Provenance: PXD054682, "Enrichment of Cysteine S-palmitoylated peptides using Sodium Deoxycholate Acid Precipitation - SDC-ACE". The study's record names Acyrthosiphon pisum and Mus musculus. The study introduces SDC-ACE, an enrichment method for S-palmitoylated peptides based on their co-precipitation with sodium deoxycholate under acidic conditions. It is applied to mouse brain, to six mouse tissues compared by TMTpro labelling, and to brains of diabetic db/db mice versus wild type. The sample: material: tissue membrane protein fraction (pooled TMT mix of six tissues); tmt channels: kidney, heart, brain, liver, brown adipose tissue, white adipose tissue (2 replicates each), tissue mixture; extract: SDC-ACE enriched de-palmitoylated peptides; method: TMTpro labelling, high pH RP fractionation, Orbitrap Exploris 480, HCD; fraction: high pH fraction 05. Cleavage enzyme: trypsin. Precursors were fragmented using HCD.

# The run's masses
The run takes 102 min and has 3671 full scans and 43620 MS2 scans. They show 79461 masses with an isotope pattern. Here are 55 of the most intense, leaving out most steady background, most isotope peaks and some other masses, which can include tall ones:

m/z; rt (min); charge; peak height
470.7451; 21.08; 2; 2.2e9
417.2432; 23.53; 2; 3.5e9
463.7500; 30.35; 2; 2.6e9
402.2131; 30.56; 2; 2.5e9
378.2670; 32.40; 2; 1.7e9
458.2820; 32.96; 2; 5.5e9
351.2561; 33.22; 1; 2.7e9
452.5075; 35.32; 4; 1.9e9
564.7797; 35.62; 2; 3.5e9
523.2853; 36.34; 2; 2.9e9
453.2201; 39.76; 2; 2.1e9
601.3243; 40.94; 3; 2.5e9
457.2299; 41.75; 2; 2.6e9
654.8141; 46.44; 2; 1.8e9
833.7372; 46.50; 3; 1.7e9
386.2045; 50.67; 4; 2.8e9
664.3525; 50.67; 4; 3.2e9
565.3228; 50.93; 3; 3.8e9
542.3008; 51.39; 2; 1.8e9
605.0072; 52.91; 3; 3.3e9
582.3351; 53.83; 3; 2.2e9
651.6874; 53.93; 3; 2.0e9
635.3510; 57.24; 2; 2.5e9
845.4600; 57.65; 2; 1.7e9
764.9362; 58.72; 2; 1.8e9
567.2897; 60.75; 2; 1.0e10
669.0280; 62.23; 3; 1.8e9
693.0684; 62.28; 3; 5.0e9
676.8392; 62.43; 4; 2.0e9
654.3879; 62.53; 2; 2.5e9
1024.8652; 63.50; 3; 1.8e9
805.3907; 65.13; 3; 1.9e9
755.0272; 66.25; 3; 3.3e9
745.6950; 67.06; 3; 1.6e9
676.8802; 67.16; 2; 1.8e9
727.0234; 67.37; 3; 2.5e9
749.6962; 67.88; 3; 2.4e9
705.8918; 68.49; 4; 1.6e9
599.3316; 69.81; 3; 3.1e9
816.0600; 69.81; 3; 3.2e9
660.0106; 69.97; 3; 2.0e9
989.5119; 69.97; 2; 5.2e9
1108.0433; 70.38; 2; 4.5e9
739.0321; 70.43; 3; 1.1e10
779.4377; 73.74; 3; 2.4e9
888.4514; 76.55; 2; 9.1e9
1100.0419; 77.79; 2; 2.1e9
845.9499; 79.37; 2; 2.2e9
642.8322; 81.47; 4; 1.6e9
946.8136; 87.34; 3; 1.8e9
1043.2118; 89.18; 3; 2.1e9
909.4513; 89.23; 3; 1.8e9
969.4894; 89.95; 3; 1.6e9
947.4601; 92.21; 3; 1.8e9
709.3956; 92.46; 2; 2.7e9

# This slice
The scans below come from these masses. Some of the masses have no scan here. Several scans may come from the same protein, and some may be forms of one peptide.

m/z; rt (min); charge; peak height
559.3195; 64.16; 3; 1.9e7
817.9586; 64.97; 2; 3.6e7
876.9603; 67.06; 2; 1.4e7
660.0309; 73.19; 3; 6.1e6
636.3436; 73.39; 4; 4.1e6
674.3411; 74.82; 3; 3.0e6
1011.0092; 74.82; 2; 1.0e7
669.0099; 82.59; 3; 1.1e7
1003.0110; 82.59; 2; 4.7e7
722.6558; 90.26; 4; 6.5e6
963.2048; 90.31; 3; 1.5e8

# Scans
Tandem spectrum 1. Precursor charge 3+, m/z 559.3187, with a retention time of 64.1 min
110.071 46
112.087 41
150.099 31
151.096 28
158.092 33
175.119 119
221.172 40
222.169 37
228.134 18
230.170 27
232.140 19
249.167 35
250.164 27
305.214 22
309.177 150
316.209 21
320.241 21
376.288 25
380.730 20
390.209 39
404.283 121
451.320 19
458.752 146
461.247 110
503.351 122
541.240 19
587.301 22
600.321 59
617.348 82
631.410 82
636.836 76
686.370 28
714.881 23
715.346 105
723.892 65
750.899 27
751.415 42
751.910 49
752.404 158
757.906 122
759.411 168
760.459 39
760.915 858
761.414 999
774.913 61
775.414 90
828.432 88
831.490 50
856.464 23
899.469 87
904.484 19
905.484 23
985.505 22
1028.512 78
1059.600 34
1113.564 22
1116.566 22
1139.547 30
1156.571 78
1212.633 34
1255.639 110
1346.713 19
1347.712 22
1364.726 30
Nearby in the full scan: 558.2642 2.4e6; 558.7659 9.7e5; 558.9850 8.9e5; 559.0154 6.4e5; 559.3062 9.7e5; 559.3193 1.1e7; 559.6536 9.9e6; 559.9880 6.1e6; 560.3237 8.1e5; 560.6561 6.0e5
Match: [+304.2071]-VVQEALDRASAGR
Posterior probability: 0.99
From: Mitochondrial potassium channel ATP-binding subunit (Abcb8, Q9CXJ4)
Fragment ions:
110.071 46 ?
112.087 41 imm R-NH3
150.099 31 ?
151.096 28 ?
158.092 33 y1-NH3
175.119 119 y1
221.172 40 ?
222.169 37 ?
228.134 18 ?
230.170 27 ?
232.140 19 y2
249.167 35 ?
250.164 27 ?
305.214 22 cleaved tag
309.177 150 y6²⁺
316.209 21 ?
320.241 21 ?
376.288 25 a1
380.730 20 ?
390.209 39 y4
404.283 121 b1
451.320 19 ?
458.752 146 y9²⁺
461.247 110 y5
503.351 122 b2
541.240 19 ?
587.301 22 y11²⁺
600.321 59 y6-NH3
617.348 82 y6
631.410 82 b3
636.836 76 y12²⁺
686.370 28 ?
714.881 23 ?
715.346 105 y7-NH3
723.892 65 ?
750.899 27 ?
751.415 42 b12²⁺
751.910 49 b12²⁺ 13C
752.404 158 ?
757.906 122 ?
759.411 168 ?
760.459 39 b4
760.915 858 ?
761.414 999 ?
774.913 61 ?
775.414 90 ?
828.432 88 y8-NH3
831.490 50 b5
856.464 23 ?
899.469 87 y9-NH3
904.484 19 ?
905.484 23 ?
985.505 22 ?
1028.512 78 y10-NH3
1059.600 34 b7
1113.564 22 ?
1116.566 22 ?
1139.547 30 ?
1156.571 78 y11-NH3
1212.633 34 ?
1255.639 110 y12-NH3
1346.713 19 ?
1347.712 22 ?
1364.726 30 ?

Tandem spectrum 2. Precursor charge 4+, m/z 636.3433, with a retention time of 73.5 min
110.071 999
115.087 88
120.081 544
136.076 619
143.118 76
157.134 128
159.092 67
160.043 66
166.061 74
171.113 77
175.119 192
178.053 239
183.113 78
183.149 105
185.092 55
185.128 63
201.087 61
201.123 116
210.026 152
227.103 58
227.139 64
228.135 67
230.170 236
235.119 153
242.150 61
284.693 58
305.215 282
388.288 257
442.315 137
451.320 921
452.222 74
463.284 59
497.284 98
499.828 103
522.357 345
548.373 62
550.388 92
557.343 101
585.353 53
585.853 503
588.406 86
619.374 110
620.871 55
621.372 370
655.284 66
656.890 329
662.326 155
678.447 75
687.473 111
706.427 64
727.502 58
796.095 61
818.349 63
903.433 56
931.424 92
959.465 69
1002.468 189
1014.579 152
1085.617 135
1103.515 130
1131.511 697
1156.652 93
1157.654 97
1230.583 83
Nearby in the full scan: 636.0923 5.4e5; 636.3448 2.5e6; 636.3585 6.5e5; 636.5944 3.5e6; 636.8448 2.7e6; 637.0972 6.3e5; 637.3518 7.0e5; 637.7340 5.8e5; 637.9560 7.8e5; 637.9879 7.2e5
Match: GDYYRYLAEVAAGDDK[+304.2071]K[+304.2071]
Posterior probability: 0.99
From: 14-3-3 protein zeta/delta (Ywhaz, P63101)
Fragment ions:
110.071 999 ?
115.087 88 ?
120.081 544 ?
136.076 619 imm Y
143.118 76 ?
157.134 128 ?
159.092 67 ?
160.043 66 ?
166.061 74 ?
171.113 77 ?
175.119 192 ?
178.053 239 ?
183.113 78 ?
183.149 105 ?
185.092 55 ?
185.128 63 ?
201.087 61 ?
201.123 116 ?
210.026 152 ?
227.103 58 ?
227.139 64 ?
228.135 67 ?
230.170 236 ?
235.119 153 ?
242.150 61 VAA internal
284.693 58 ?
305.215 282 cleaved tag
388.288 257 ?
442.315 137 y2²⁺
451.320 921 y1
452.222 74 ?
463.284 59 ?
497.284 98 ?
499.828 103 y3²⁺
522.357 345 ?
548.373 62 ?
550.388 92 ?
557.343 101 y4²⁺
585.353 53 ?
585.853 503 y5²⁺
588.406 86 ?
619.374 110 ?
620.871 55 ?
621.372 370 y6²⁺
655.284 66 b5
656.890 329 y7²⁺
662.326 155 ?
678.447 75 ?
687.473 111 ?
706.427 64 y8²⁺
727.502 58 ?
796.095 61 ?
818.349 63 b6
903.433 56 a7
931.424 92 b7
959.465 69 ?
1002.468 189 b8
1014.579 152 ?
1085.617 135 ?
1103.515 130 a9
1131.511 697 b9
1156.652 93 ?
1157.654 97 ?
1230.583 83 b10

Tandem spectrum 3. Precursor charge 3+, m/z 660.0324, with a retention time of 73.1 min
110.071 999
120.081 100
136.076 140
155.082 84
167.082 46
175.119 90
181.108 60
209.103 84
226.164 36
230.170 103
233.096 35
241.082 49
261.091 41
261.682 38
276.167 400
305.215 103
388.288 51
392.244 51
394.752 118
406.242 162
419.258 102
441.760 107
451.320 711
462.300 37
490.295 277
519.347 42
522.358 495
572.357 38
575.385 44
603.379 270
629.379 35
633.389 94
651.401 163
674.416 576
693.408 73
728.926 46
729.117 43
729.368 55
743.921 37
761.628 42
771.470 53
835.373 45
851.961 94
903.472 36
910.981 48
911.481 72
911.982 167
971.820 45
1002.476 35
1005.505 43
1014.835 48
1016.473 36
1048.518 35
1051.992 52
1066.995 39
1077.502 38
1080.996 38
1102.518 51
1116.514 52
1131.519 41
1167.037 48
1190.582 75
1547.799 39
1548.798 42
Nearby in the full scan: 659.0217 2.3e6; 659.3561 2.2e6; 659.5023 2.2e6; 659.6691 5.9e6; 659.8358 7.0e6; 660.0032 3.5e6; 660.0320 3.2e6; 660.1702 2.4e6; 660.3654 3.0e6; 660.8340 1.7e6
Match: [+304.2071]-IRVDILENQAMDTR
Posterior probability: 0.99
From: Glutathione S-transferase Mu 2 (Gstm2, P15626)
Fragment ions:
110.071 999 ?
120.081 100 ?
136.076 140 ?
155.082 84 ?
167.082 46 ?
175.119 90 y1
181.108 60 ?
209.103 84 ?
226.164 36 ?
230.170 103 ?
233.096 35 ?
241.082 49 ?
261.091 41 ?
261.682 38 ?
276.167 400 y2
305.215 103 cleaved tag
388.288 51 ?
392.244 51 ?
394.752 118 b4²⁺
406.242 162 ?
419.258 102 ?
441.760 107 ?
451.320 711 ?
462.300 37 ?
490.295 277 ?
519.347 42 ?
522.358 495 ?
572.357 38 b7²⁺
575.385 44 ?
603.379 270 ?
629.379 35 b8²⁺
633.389 94 ?
651.401 163 ?
674.416 576 ?
693.408 73 b9²⁺
728.926 46 b10²⁺
729.117 43 ?
729.368 55 ?
743.921 37 ?
761.628 42 ?
771.470 53 b4-NH3
835.373 45 y7
851.961 94 b12²⁺
903.472 36 ?
910.981 48 ?
911.481 72 ?
911.982 167 ?
971.820 45 ?
1002.476 35 ?
1005.505 43 ?
1014.835 48 ?
1016.473 36 ?
1048.518 35 ?
1051.992 52 ?
1066.995 39 ?
1077.502 38 y9
1080.996 38 ?
1102.518 51 ?
1116.514 52 ?
1131.519 41 ?
1167.037 48 ?
1190.582 75 y10
1547.799 39 ?
1548.798 42 ?

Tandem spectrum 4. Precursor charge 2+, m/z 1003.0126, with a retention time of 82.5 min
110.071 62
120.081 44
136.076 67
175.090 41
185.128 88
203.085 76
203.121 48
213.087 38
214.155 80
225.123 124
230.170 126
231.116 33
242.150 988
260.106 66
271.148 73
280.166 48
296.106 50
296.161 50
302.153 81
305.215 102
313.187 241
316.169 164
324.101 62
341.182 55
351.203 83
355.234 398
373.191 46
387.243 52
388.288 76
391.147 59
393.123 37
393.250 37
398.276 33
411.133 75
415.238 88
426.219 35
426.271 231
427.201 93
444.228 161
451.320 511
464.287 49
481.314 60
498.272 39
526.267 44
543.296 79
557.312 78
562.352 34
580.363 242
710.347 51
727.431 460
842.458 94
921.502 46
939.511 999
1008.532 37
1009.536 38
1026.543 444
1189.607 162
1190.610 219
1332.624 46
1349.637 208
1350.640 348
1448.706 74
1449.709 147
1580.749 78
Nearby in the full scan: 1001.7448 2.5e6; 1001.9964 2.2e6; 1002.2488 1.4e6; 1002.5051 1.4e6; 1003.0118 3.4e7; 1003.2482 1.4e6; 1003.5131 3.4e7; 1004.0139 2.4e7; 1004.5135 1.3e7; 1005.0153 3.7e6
Match: IQLAMVC[+57.0215]YSPDFEK[+304.2071]
Posterior probability: 0.99
From: Glutathione S-transferase Mu 2 (Gstm2, P15626)
Fragment ions:
110.071 62 ?
120.081 44 imm F
136.076 67 imm Y
175.090 41 AM-CO internal
185.128 88 LA internal
203.085 76 AM internal
203.121 48 MV-CO internal
213.087 38 PD internal
214.155 80 a2
225.123 124 b2-NH3
230.170 126 ?
231.116 33 MV internal
242.150 988 b2
260.106 66 VC[+57.0215] internal
271.148 73 ?
280.166 48 ?
296.106 50 C[+57.0215]Y-CO internal
296.161 50 ?
302.153 81 AMV internal
305.215 102 cleaved tag
313.187 241 QLA internal
316.169 164 LAM internal
324.101 62 C[+57.0215]Y internal
341.182 55 ?
351.203 83 ?
355.234 398 b3
373.191 46 ?
387.243 52 ?
388.288 76 ?
391.147 59 MVC[+57.0215] internal
393.123 37 C[+57.0215]YS-H2O internal
393.250 37 ?
398.276 33 a4
411.133 75 C[+57.0215]YS internal
415.238 88 LAMV internal
426.219 35 ?
426.271 231 b4
427.201 93 ?
444.228 161 QLAM internal
451.320 511 y1
464.287 49 ?
481.314 60 ?
498.272 39 ?
526.267 44 ?
543.296 79 ?
557.312 78 b5
562.352 34 y2-H2O
580.363 242 y2
710.347 51 ?
727.431 460 y3
842.458 94 y4
921.502 46 y5-H2O
939.511 999 y5
1008.532 37 y6-H2O
1009.536 38 y6-H2O 13C
1026.543 444 y6
1189.607 162 y7
1190.610 219 y7 13C
1332.624 46 ?
1349.637 208 y8
1350.640 348 ?
1448.706 74 y9
1449.709 147 ?
1580.749 78 ?

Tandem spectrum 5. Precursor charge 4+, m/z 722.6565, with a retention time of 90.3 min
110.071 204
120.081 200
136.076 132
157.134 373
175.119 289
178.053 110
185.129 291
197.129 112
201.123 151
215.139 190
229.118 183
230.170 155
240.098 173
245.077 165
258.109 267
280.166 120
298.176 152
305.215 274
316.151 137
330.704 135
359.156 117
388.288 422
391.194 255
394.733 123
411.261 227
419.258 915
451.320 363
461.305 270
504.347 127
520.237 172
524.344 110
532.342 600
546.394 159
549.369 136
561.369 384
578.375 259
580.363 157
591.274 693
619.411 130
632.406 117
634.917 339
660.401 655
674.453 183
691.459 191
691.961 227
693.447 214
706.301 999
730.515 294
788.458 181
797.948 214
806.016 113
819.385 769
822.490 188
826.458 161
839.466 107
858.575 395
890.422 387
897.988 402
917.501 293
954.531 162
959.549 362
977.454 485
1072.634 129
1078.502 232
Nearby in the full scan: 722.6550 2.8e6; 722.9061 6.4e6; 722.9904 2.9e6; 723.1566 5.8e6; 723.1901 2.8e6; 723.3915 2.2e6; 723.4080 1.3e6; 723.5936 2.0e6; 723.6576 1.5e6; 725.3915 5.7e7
Match: ALIK[+304.2071]QPTVLILDEATSALDAESER
Posterior probability: 0.99
From: Mitochondrial potassium channel ATP-binding subunit (Abcb8, Q9CXJ4)
Fragment ions:
110.071 204 ?
120.081 200 ?
136.076 132 ?
157.134 373 a2
175.119 289 y1
178.053 110 ?
185.129 291 b2
197.129 112 ?
201.123 151 ?
215.139 190 ?
229.118 183 ?
230.170 155 ?
240.098 173 ?
245.077 165 ?
258.109 267 ?
280.166 120 PTV-H2O internal
298.176 152 PTV internal
305.215 274 cleaved tag
316.151 137 ?
330.704 135 ?
359.156 117 ?
388.288 422 ?
391.194 255 y3
394.733 123 ?
411.261 227 PTVL internal
419.258 915 ?
451.320 363 ?
461.305 270 ?
504.347 127 ?
520.237 172 y4
524.344 110 PTVLI internal
532.342 600 ?
546.394 159 ?
549.369 136 ?
561.369 384 ?
578.375 259 b8²⁺
580.363 157 ?
591.274 693 y5
619.411 130 ?
632.406 117 ?
634.917 339 b9²⁺
660.401 655 ?
674.453 183 IK[+304.2071]Q internal
691.459 191 b10²⁺
691.961 227 b10²⁺ 13C
693.447 214 ?
706.301 999 y6
730.515 294 b4
788.458 181 ?
797.948 214 ?
806.016 113 ?
819.385 769 y7
822.490 188 ?
826.458 161 ?
839.466 107 ?
858.575 395 b5
890.422 387 y8
897.988 402 ?
917.501 293 ?
954.531 162 ?
959.549 362 ?
977.454 485 y9
1072.634 129 ?
1078.502 232 y10

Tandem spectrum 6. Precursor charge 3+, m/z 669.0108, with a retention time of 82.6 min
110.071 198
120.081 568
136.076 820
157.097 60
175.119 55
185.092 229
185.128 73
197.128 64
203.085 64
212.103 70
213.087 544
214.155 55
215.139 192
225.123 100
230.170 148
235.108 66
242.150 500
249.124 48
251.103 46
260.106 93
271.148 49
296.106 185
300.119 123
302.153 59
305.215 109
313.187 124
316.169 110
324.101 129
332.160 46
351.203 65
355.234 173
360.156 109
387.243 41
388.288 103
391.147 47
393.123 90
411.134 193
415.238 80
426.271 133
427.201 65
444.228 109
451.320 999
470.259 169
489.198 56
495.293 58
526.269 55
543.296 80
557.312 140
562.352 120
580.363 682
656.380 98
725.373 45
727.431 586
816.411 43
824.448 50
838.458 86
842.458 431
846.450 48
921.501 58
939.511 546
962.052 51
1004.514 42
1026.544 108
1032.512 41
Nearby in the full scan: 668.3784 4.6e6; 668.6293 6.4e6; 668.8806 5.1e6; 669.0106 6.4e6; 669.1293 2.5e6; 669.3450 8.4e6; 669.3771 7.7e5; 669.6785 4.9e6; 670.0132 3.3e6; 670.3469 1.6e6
The same neutral mass as scan 4, in a different charge state and at about the same time. Shared peaks include that scan's b4, b5, y1, y2, y3, y4, y5 and y6.
Match: IQLAMVC[+57.0215]YSPDFEK[+304.2071]
Posterior probability: 0.99
From: Glutathione S-transferase Mu 2 (Gstm2, P15626)
Fragment ions:
110.071 198 ?
120.081 568 imm F
136.076 820 imm Y
157.097 60 SP-CO internal
175.119 55 ?
185.092 229 SP internal
185.128 73 LA internal
197.128 64 ?
203.085 64 AM internal
212.103 70 ?
213.087 544 PD internal
214.155 55 a2
215.139 192 ?
225.123 100 b2-NH3
230.170 148 ?
235.108 66 ?
242.150 500 b2
249.124 48 ?
251.103 46 YS internal
260.106 93 VC[+57.0215] internal
271.148 49 ?
296.106 185 C[+57.0215]Y-CO internal
300.119 123 SPD internal
302.153 59 AMV internal
305.215 109 cleaved tag
313.187 124 QLA internal
316.169 110 LAM internal
324.101 129 C[+57.0215]Y internal
332.160 46 ?
351.203 65 ?
355.234 173 b3
360.156 109 PDF internal
387.243 41 ?
388.288 103 ?
391.147 47 MVC[+57.0215] internal
393.123 90 C[+57.0215]YS-H2O internal
411.134 193 C[+57.0215]YS internal
415.238 80 LAMV internal
426.271 133 b4
427.201 65 ?
444.228 109 QLAM internal
451.320 999 y1
470.259 169 y5²⁺
489.198 56 PDFE internal
495.293 58 ?
526.269 55 ?
543.296 80 ?
557.312 140 b5
562.352 120 y2-H2O
580.363 682 y2
656.380 98 b6
725.373 45 ?
727.431 586 y3
816.411 43 b7
824.448 50 y4-H2O
838.458 86 ?
842.458 431 y4
846.450 48 ?
921.501 58 y5-H2O
939.511 546 y5
962.052 51 ?
1004.514 42 ?
1026.544 108 y6
1032.512 41 ?

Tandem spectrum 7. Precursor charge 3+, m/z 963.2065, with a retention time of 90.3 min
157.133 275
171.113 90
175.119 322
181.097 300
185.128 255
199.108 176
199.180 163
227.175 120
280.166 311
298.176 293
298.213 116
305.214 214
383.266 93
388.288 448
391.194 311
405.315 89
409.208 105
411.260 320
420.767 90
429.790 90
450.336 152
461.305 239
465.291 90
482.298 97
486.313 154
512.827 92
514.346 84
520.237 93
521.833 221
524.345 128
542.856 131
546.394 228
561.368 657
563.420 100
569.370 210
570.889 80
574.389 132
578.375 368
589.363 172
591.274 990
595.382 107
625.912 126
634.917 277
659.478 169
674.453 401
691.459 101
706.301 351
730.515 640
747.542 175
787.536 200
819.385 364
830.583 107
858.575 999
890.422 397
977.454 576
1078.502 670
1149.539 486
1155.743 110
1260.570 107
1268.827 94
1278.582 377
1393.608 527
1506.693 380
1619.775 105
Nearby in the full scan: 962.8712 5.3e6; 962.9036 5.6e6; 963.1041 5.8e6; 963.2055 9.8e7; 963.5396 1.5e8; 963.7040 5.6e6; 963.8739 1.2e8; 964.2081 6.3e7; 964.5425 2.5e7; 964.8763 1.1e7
Same neutral mass as scan 5, in a different charge state and at about the same time. Recurring here: that scan's y3, y4, y5, y6, y7, y8, y9 and y10.
Match: ALIK[+304.2071]QPTVLILDEATSALDAESER
Posterior probability: 0.99
From: Mitochondrial potassium channel ATP-binding subunit (Abcb8, Q9CXJ4)
Fragment ions:
157.133 275 a2
171.113 90 PT-CO internal
175.119 322 y1
181.097 300 PT-H2O internal
185.128 255 b2
199.108 176 PT internal
199.180 163 LI-CO internal
227.175 120 LI internal
280.166 311 PTV-H2O internal
298.176 293 PTV internal
298.213 116 b3
305.214 214 cleaved tag
383.266 93 ?
388.288 448 ?
391.194 311 y3
405.315 89 ?
409.208 105 ?
411.260 320 PTVL internal
420.767 90 ?
429.790 90 b5²⁺
450.336 152 ?
461.305 239 ?
465.291 90 ?
482.298 97 ?
486.313 154 ?
512.827 92 ?
514.346 84 ?
520.237 93 y4
521.833 221 ?
524.345 128 PTVLI internal
542.856 131 ?
546.394 228 IK[+304.2071] internal
561.368 657 K[+304.2071]Q internal
563.420 100 ?
569.370 210 b8-H2O²⁺
570.889 80 ?
574.389 132 ?
578.375 368 b8²⁺
589.363 172 ?
591.274 990 y5
595.382 107 ?
625.912 126 b9-H2O²⁺
634.917 277 b9²⁺
659.478 169 LIK[+304.2071] internal
674.453 401 IK[+304.2071]Q internal
691.459 101 b10²⁺
706.301 351 y6
730.515 640 b4
747.542 175 ?
787.536 200 LIK[+304.2071]Q internal
819.385 364 y7
830.583 107 a5
858.575 999 b5
890.422 397 y8
977.454 576 y9
1078.502 670 y10
1149.539 486 y11
1155.743 110 b8
1260.570 107 y12-H2O
1268.827 94 b9
1278.582 377 y12
1393.608 527 y13
1506.693 380 y14
1619.775 105 y15

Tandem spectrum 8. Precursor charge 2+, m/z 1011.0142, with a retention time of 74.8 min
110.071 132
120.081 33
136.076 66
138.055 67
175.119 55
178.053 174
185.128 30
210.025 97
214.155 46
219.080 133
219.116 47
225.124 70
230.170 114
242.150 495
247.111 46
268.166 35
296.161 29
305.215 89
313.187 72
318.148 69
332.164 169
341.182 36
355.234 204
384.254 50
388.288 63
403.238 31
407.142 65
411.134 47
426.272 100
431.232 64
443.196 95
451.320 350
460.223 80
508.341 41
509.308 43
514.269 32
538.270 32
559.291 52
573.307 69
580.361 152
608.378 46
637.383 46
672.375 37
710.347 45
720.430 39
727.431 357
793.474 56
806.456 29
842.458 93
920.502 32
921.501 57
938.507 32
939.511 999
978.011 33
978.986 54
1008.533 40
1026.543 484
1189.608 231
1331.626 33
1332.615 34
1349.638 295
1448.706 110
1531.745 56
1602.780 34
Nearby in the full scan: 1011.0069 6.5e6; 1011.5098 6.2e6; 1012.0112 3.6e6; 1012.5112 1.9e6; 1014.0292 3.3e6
Relative to scan 4, this peptide measures about 16.00 Da heavier. Recurring here: that scan's y2, y3, y4, y5, y6, y7, y8 and y9. Moved by the same mass: that scan's b5 to 573.307.
Match: IQLAM[+15.9949]VC[+57.0215]YSPDFEK[+304.2071]
Posterior probability: 0.90
From: Glutathione S-transferase Mu 2 (Gstm2, P15626)
Fragment ions:
110.071 132 ?
120.081 33 imm F
136.076 66 imm Y
138.055 67 ?
175.119 55 ?
178.053 174 ?
185.128 30 LA internal
210.025 97 ?
214.155 46 a2
219.080 133 AM[+15.9949] internal
219.116 47 M[+15.9949]V-CO internal
225.124 70 b2-NH3
230.170 114 ?
242.150 495 b2
247.111 46 M[+15.9949]V internal
268.166 35 ?
296.161 29 ?
305.215 89 cleaved tag
313.187 72 QLA internal
318.148 69 AM[+15.9949]V internal
332.164 169 LAM[+15.9949] internal
341.182 36 ?
355.234 204 b3
384.254 50 ?
388.288 63 ?
403.238 31 ?
407.142 65 M[+15.9949]VC[+57.0215] internal
411.134 47 C[+57.0215]YS internal
426.272 100 b4
431.232 64 LAM[+15.9949]V internal
443.196 95 ?
451.320 350 y1
460.223 80 QLAM[+15.9949] internal
508.341 41 ?
509.308 43 b5-CH4SO
514.269 32 ?
538.270 32 ?
559.291 52 ?
573.307 69 b5
580.361 152 y2
608.378 46 b6-CH4SO
637.383 46 ?
672.375 37 b6
710.347 45 ?
720.430 39 ?
727.431 357 y3
793.474 56 ?
806.456 29 ?
842.458 93 y4
920.502 32 ?
921.501 57 y5-H2O
938.507 32 ?
939.511 999 y5
978.011 33 ?
978.986 54 ?
1008.533 40 y6-H2O
1026.543 484 y6
1189.608 231 y7
1331.626 33 y8-H2O
1332.615 34 y8-NH3
1349.638 295 y8
1448.706 110 y9
1531.745 56 y10-CH4SO
1602.780 34 y11-CH4SO

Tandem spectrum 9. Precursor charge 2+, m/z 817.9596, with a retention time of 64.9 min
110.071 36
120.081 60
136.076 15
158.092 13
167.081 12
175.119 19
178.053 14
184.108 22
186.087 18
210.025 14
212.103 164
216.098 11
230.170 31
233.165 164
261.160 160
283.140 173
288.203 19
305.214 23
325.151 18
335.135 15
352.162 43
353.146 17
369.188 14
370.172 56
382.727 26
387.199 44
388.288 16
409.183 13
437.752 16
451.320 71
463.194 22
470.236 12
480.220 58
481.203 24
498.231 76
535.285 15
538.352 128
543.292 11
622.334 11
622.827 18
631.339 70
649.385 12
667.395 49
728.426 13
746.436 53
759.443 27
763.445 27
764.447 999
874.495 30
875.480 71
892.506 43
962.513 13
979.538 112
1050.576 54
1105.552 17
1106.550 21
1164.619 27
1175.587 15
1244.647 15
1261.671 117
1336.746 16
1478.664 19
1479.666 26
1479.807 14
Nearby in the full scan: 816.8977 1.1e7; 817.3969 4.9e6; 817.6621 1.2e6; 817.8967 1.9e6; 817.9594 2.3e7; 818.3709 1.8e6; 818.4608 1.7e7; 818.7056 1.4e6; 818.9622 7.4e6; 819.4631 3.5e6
Match: FLIPNASQPESK[+304.2071]
Posterior probability: 0.99
From: 14-3-3 protein zeta/delta (Ywhaz, P63101)
Fragment ions:
110.071 36 ?
120.081 60 imm F
136.076 15 ?
158.092 13 NA-CO internal
167.081 12 ?
175.119 19 ?
178.053 14 ?
184.108 22 PN-CO internal
186.087 18 NA internal
210.025 14 ?
212.103 164 PN internal
216.098 11 SQ internal
230.170 31 ?
233.165 164 a2
261.160 160 b2
283.140 173 PNA internal
288.203 19 ?
305.214 23 cleaved tag
325.151 18 ?
335.135 15 ?
352.162 43 ?
353.146 17 ?
369.188 14 ?
370.172 56 PNAS internal
382.727 26 ?
387.199 44 ?
388.288 16 ?
409.183 13 ?
437.752 16 ?
451.320 71 y1
463.194 22 ?
470.236 12 ?
480.220 58 ?
481.203 24 ?
498.231 76 PNASQ internal
535.285 15 ?
538.352 128 y2
543.292 11 ?
622.334 11 y9-H2O²⁺
622.827 18 y9-NH3²⁺
631.339 70 y9²⁺
649.385 12 y3-H2O
667.395 49 y3
728.426 13 ?
746.436 53 y4-H2O
759.443 27 ?
763.445 27 ?
764.447 999 y4
874.495 30 y5-H2O
875.480 71 y5-NH3
892.506 43 y5
962.513 13 y6-NH3
979.538 112 y6
1050.576 54 y7
1105.552 17 ?
1106.550 21 ?
1164.619 27 y8
1175.587 15 ?
1244.647 15 y9-NH3
1261.671 117 y9
1336.746 16 ?
1478.664 19 ?
1479.666 26 ?
1479.807 14 ?

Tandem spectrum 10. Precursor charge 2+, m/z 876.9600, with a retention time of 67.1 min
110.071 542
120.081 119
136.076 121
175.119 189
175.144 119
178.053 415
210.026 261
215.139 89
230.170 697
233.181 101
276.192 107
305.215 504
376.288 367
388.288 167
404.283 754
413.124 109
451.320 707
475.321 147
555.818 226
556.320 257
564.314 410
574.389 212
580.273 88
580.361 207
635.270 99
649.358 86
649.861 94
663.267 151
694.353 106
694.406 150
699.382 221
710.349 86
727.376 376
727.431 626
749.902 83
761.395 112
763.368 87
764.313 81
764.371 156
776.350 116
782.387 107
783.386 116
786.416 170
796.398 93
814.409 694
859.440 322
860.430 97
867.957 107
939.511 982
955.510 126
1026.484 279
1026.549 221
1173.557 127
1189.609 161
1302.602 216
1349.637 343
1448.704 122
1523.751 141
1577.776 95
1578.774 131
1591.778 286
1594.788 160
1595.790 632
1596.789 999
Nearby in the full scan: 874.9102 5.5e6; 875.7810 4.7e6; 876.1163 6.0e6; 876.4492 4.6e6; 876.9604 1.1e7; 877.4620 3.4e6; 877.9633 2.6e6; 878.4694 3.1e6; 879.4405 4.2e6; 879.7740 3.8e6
Compared with scan 6, the neutral mass is about 252.11 Da lighter. Recurring here: that scan's y1, y2, y3, y5 and y6. Moved by the same mass: scan 6's b6 to 404.283 (b1 here), b7 to 564.314 (b2 here).
Match: [+304.2071]-VC[+57.0215]YSPDFEK[+304.2071]
Posterior probability: 0.99
From: Glutathione S-transferase Mu 2 (Gstm2, P15626) (or a close relative)
Fragment ions:
110.071 542 ?
120.081 119 imm F
136.076 121 imm Y
175.119 189 ?
175.144 119 ?
178.053 415 ?
210.026 261 ?
215.139 89 ?
230.170 697 ?
233.181 101 ?
276.192 107 ?
305.215 504 cleaved tag
376.288 367 a1
388.288 167 ?
404.283 754 b1
413.124 109 ?
451.320 707 y1
475.321 147 ?
555.818 226 ?
556.320 257 ?
564.314 410 b2
574.389 212 ?
580.273 88 ?
580.361 207 y2
635.270 99 ?
649.358 86 ?
649.861 94 ?
663.267 151 ?
694.353 106 ?
694.406 150 ?
699.382 221 a3
710.349 86 ?
727.376 376 b3
727.431 626 y3
749.902 83 ?
761.395 112 ?
763.368 87 ?
764.313 81 ?
764.371 156 ?
776.350 116 ?
782.387 107 ?
783.386 116 ?
786.416 170 a4
796.398 93 b4-H2O
814.409 694 b4
859.440 322 ?
860.430 97 ?
867.957 107 p-H2O²⁺
939.511 982 y5
955.510 126 ?
1026.484 279 b6
1026.549 221 y6
1173.557 127 b7
1189.609 161 y7
1302.602 216 b8
1349.637 343 y8
1448.704 122 ?
1523.751 141 ?
1577.776 95 ?
1578.774 131 ?
1591.778 286 ?
1594.788 160 ?
1595.790 632 ?
1596.789 999 ?

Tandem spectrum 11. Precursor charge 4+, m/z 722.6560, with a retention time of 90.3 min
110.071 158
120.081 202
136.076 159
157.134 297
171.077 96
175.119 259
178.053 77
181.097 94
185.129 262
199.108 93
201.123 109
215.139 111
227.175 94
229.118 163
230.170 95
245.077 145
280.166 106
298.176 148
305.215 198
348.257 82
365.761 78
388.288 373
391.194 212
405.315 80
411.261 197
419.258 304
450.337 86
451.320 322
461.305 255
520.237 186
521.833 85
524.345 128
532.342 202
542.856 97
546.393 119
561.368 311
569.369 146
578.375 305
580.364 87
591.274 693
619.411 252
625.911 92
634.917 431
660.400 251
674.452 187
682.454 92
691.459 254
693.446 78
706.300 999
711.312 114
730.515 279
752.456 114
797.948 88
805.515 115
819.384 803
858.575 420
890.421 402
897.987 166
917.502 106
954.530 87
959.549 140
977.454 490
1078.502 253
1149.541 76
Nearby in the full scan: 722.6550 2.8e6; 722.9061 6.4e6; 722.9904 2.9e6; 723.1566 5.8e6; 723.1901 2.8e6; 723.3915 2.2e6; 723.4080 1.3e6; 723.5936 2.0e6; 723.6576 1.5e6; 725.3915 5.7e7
Same precursor as scan 5 and at about the same time. Shared peaks include scan 5's y3, y4, y5, y6, y7, y8, y9 and y10.
Match: ALIK[+304.2071]QPTVLILDEATSALDAESER
Posterior probability: 0.99
From: Mitochondrial potassium channel ATP-binding subunit (Abcb8, Q9CXJ4)
Fragment ions:
110.071 158 ?
120.081 202 ?
136.076 159 ?
157.134 297 a2
171.077 96 ?
175.119 259 y1
178.053 77 ?
181.097 94 PT-H2O internal
185.129 262 b2
199.108 93 PT internal
201.123 109 TV internal
215.139 111 ?
227.175 94 LI internal
229.118 163 LD internal
230.170 95 ?
245.077 145 DE internal
280.166 106 PTV-H2O internal
298.176 148 PTV internal
305.215 198 cleaved tag
348.257 82 ?
365.761 78 b4²⁺
388.288 373 ?
391.194 212 y3
405.315 80 ?
411.261 197 PTVL internal
419.258 304 ?
450.337 86 ?
451.320 322 ?
461.305 255 ?
520.237 186 y4
521.833 85 ?
524.345 128 PTVLI internal
532.342 202 ?
542.856 97 ?
546.393 119 IK[+304.2071] internal
561.368 311 K[+304.2071]Q internal
569.369 146 b8-H2O²⁺
578.375 305 b8²⁺
580.364 87 ?
591.274 693 y5
619.411 252 ?
625.911 92 b9-H2O²⁺
634.917 431 b9²⁺
660.400 251 ?
674.452 187 IK[+304.2071]Q internal
682.454 92 b10-H2O²⁺
691.459 254 b10²⁺
693.446 78 ?
706.300 999 y6
711.312 114 ?
730.515 279 b4
752.456 114 ?
797.948 88 ?
805.515 115 b12²⁺
819.384 803 y7
858.575 420 b5
890.421 402 y8
897.987 166 ?
917.502 106 ?
954.530 87 ?
959.549 140 ?
977.454 490 y9
1078.502 253 y10
1149.541 76 y11

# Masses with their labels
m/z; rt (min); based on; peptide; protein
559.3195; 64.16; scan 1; [+304.2071]-VVQEALDRASAGR; Abcb8
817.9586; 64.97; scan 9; FLIPNASQPESK[+304.2071]; Ywhaz
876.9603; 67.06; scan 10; [+304.2071]-VC[+57.0215]YSPDFEK[+304.2071]; Gstm2 (or a close relative)
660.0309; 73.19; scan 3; [+304.2071]-IRVDILENQAMDTR; Gstm2
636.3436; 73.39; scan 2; GDYYRYLAEVAAGDDK[+304.2071]K[+304.2071]; Ywhaz
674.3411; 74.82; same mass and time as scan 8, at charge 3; IQLAM[+15.9949]VC[+57.0215]YSPDFEK[+304.2071]; Gstm2
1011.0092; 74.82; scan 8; IQLAM[+15.9949]VC[+57.0215]YSPDFEK[+304.2071]; Gstm2
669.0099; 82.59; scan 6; IQLAMVC[+57.0215]YSPDFEK[+304.2071]; Gstm2
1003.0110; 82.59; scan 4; IQLAMVC[+57.0215]YSPDFEK[+304.2071]; Gstm2
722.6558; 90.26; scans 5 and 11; ALIK[+304.2071]QPTVLILDEATSALDAESER; Abcb8
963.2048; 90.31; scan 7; ALIK[+304.2071]QPTVLILDEATSALDAESER; Abcb8

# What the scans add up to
- Scans 1, 5, 7 and 11: 2 peptides of Mitochondrial potassium channel ATP-binding subunit (Abcb8, Q9CXJ4). These scans cover residues 607-643 of its 717 residues.
- Scans 2 and 9: 2 peptides of 14-3-3 protein zeta/delta (Ywhaz, P63101). These scans cover residues 104-115 and 123-139 of its 245 residues.
- Scans 3, 4, 6, 8 and 10: 3 peptides of Glutathione S-transferase Mu 2 (Gstm2, P15626). These scans cover residues 95-122 of its 218 residues. 1 of the peptides could also come from a close relative.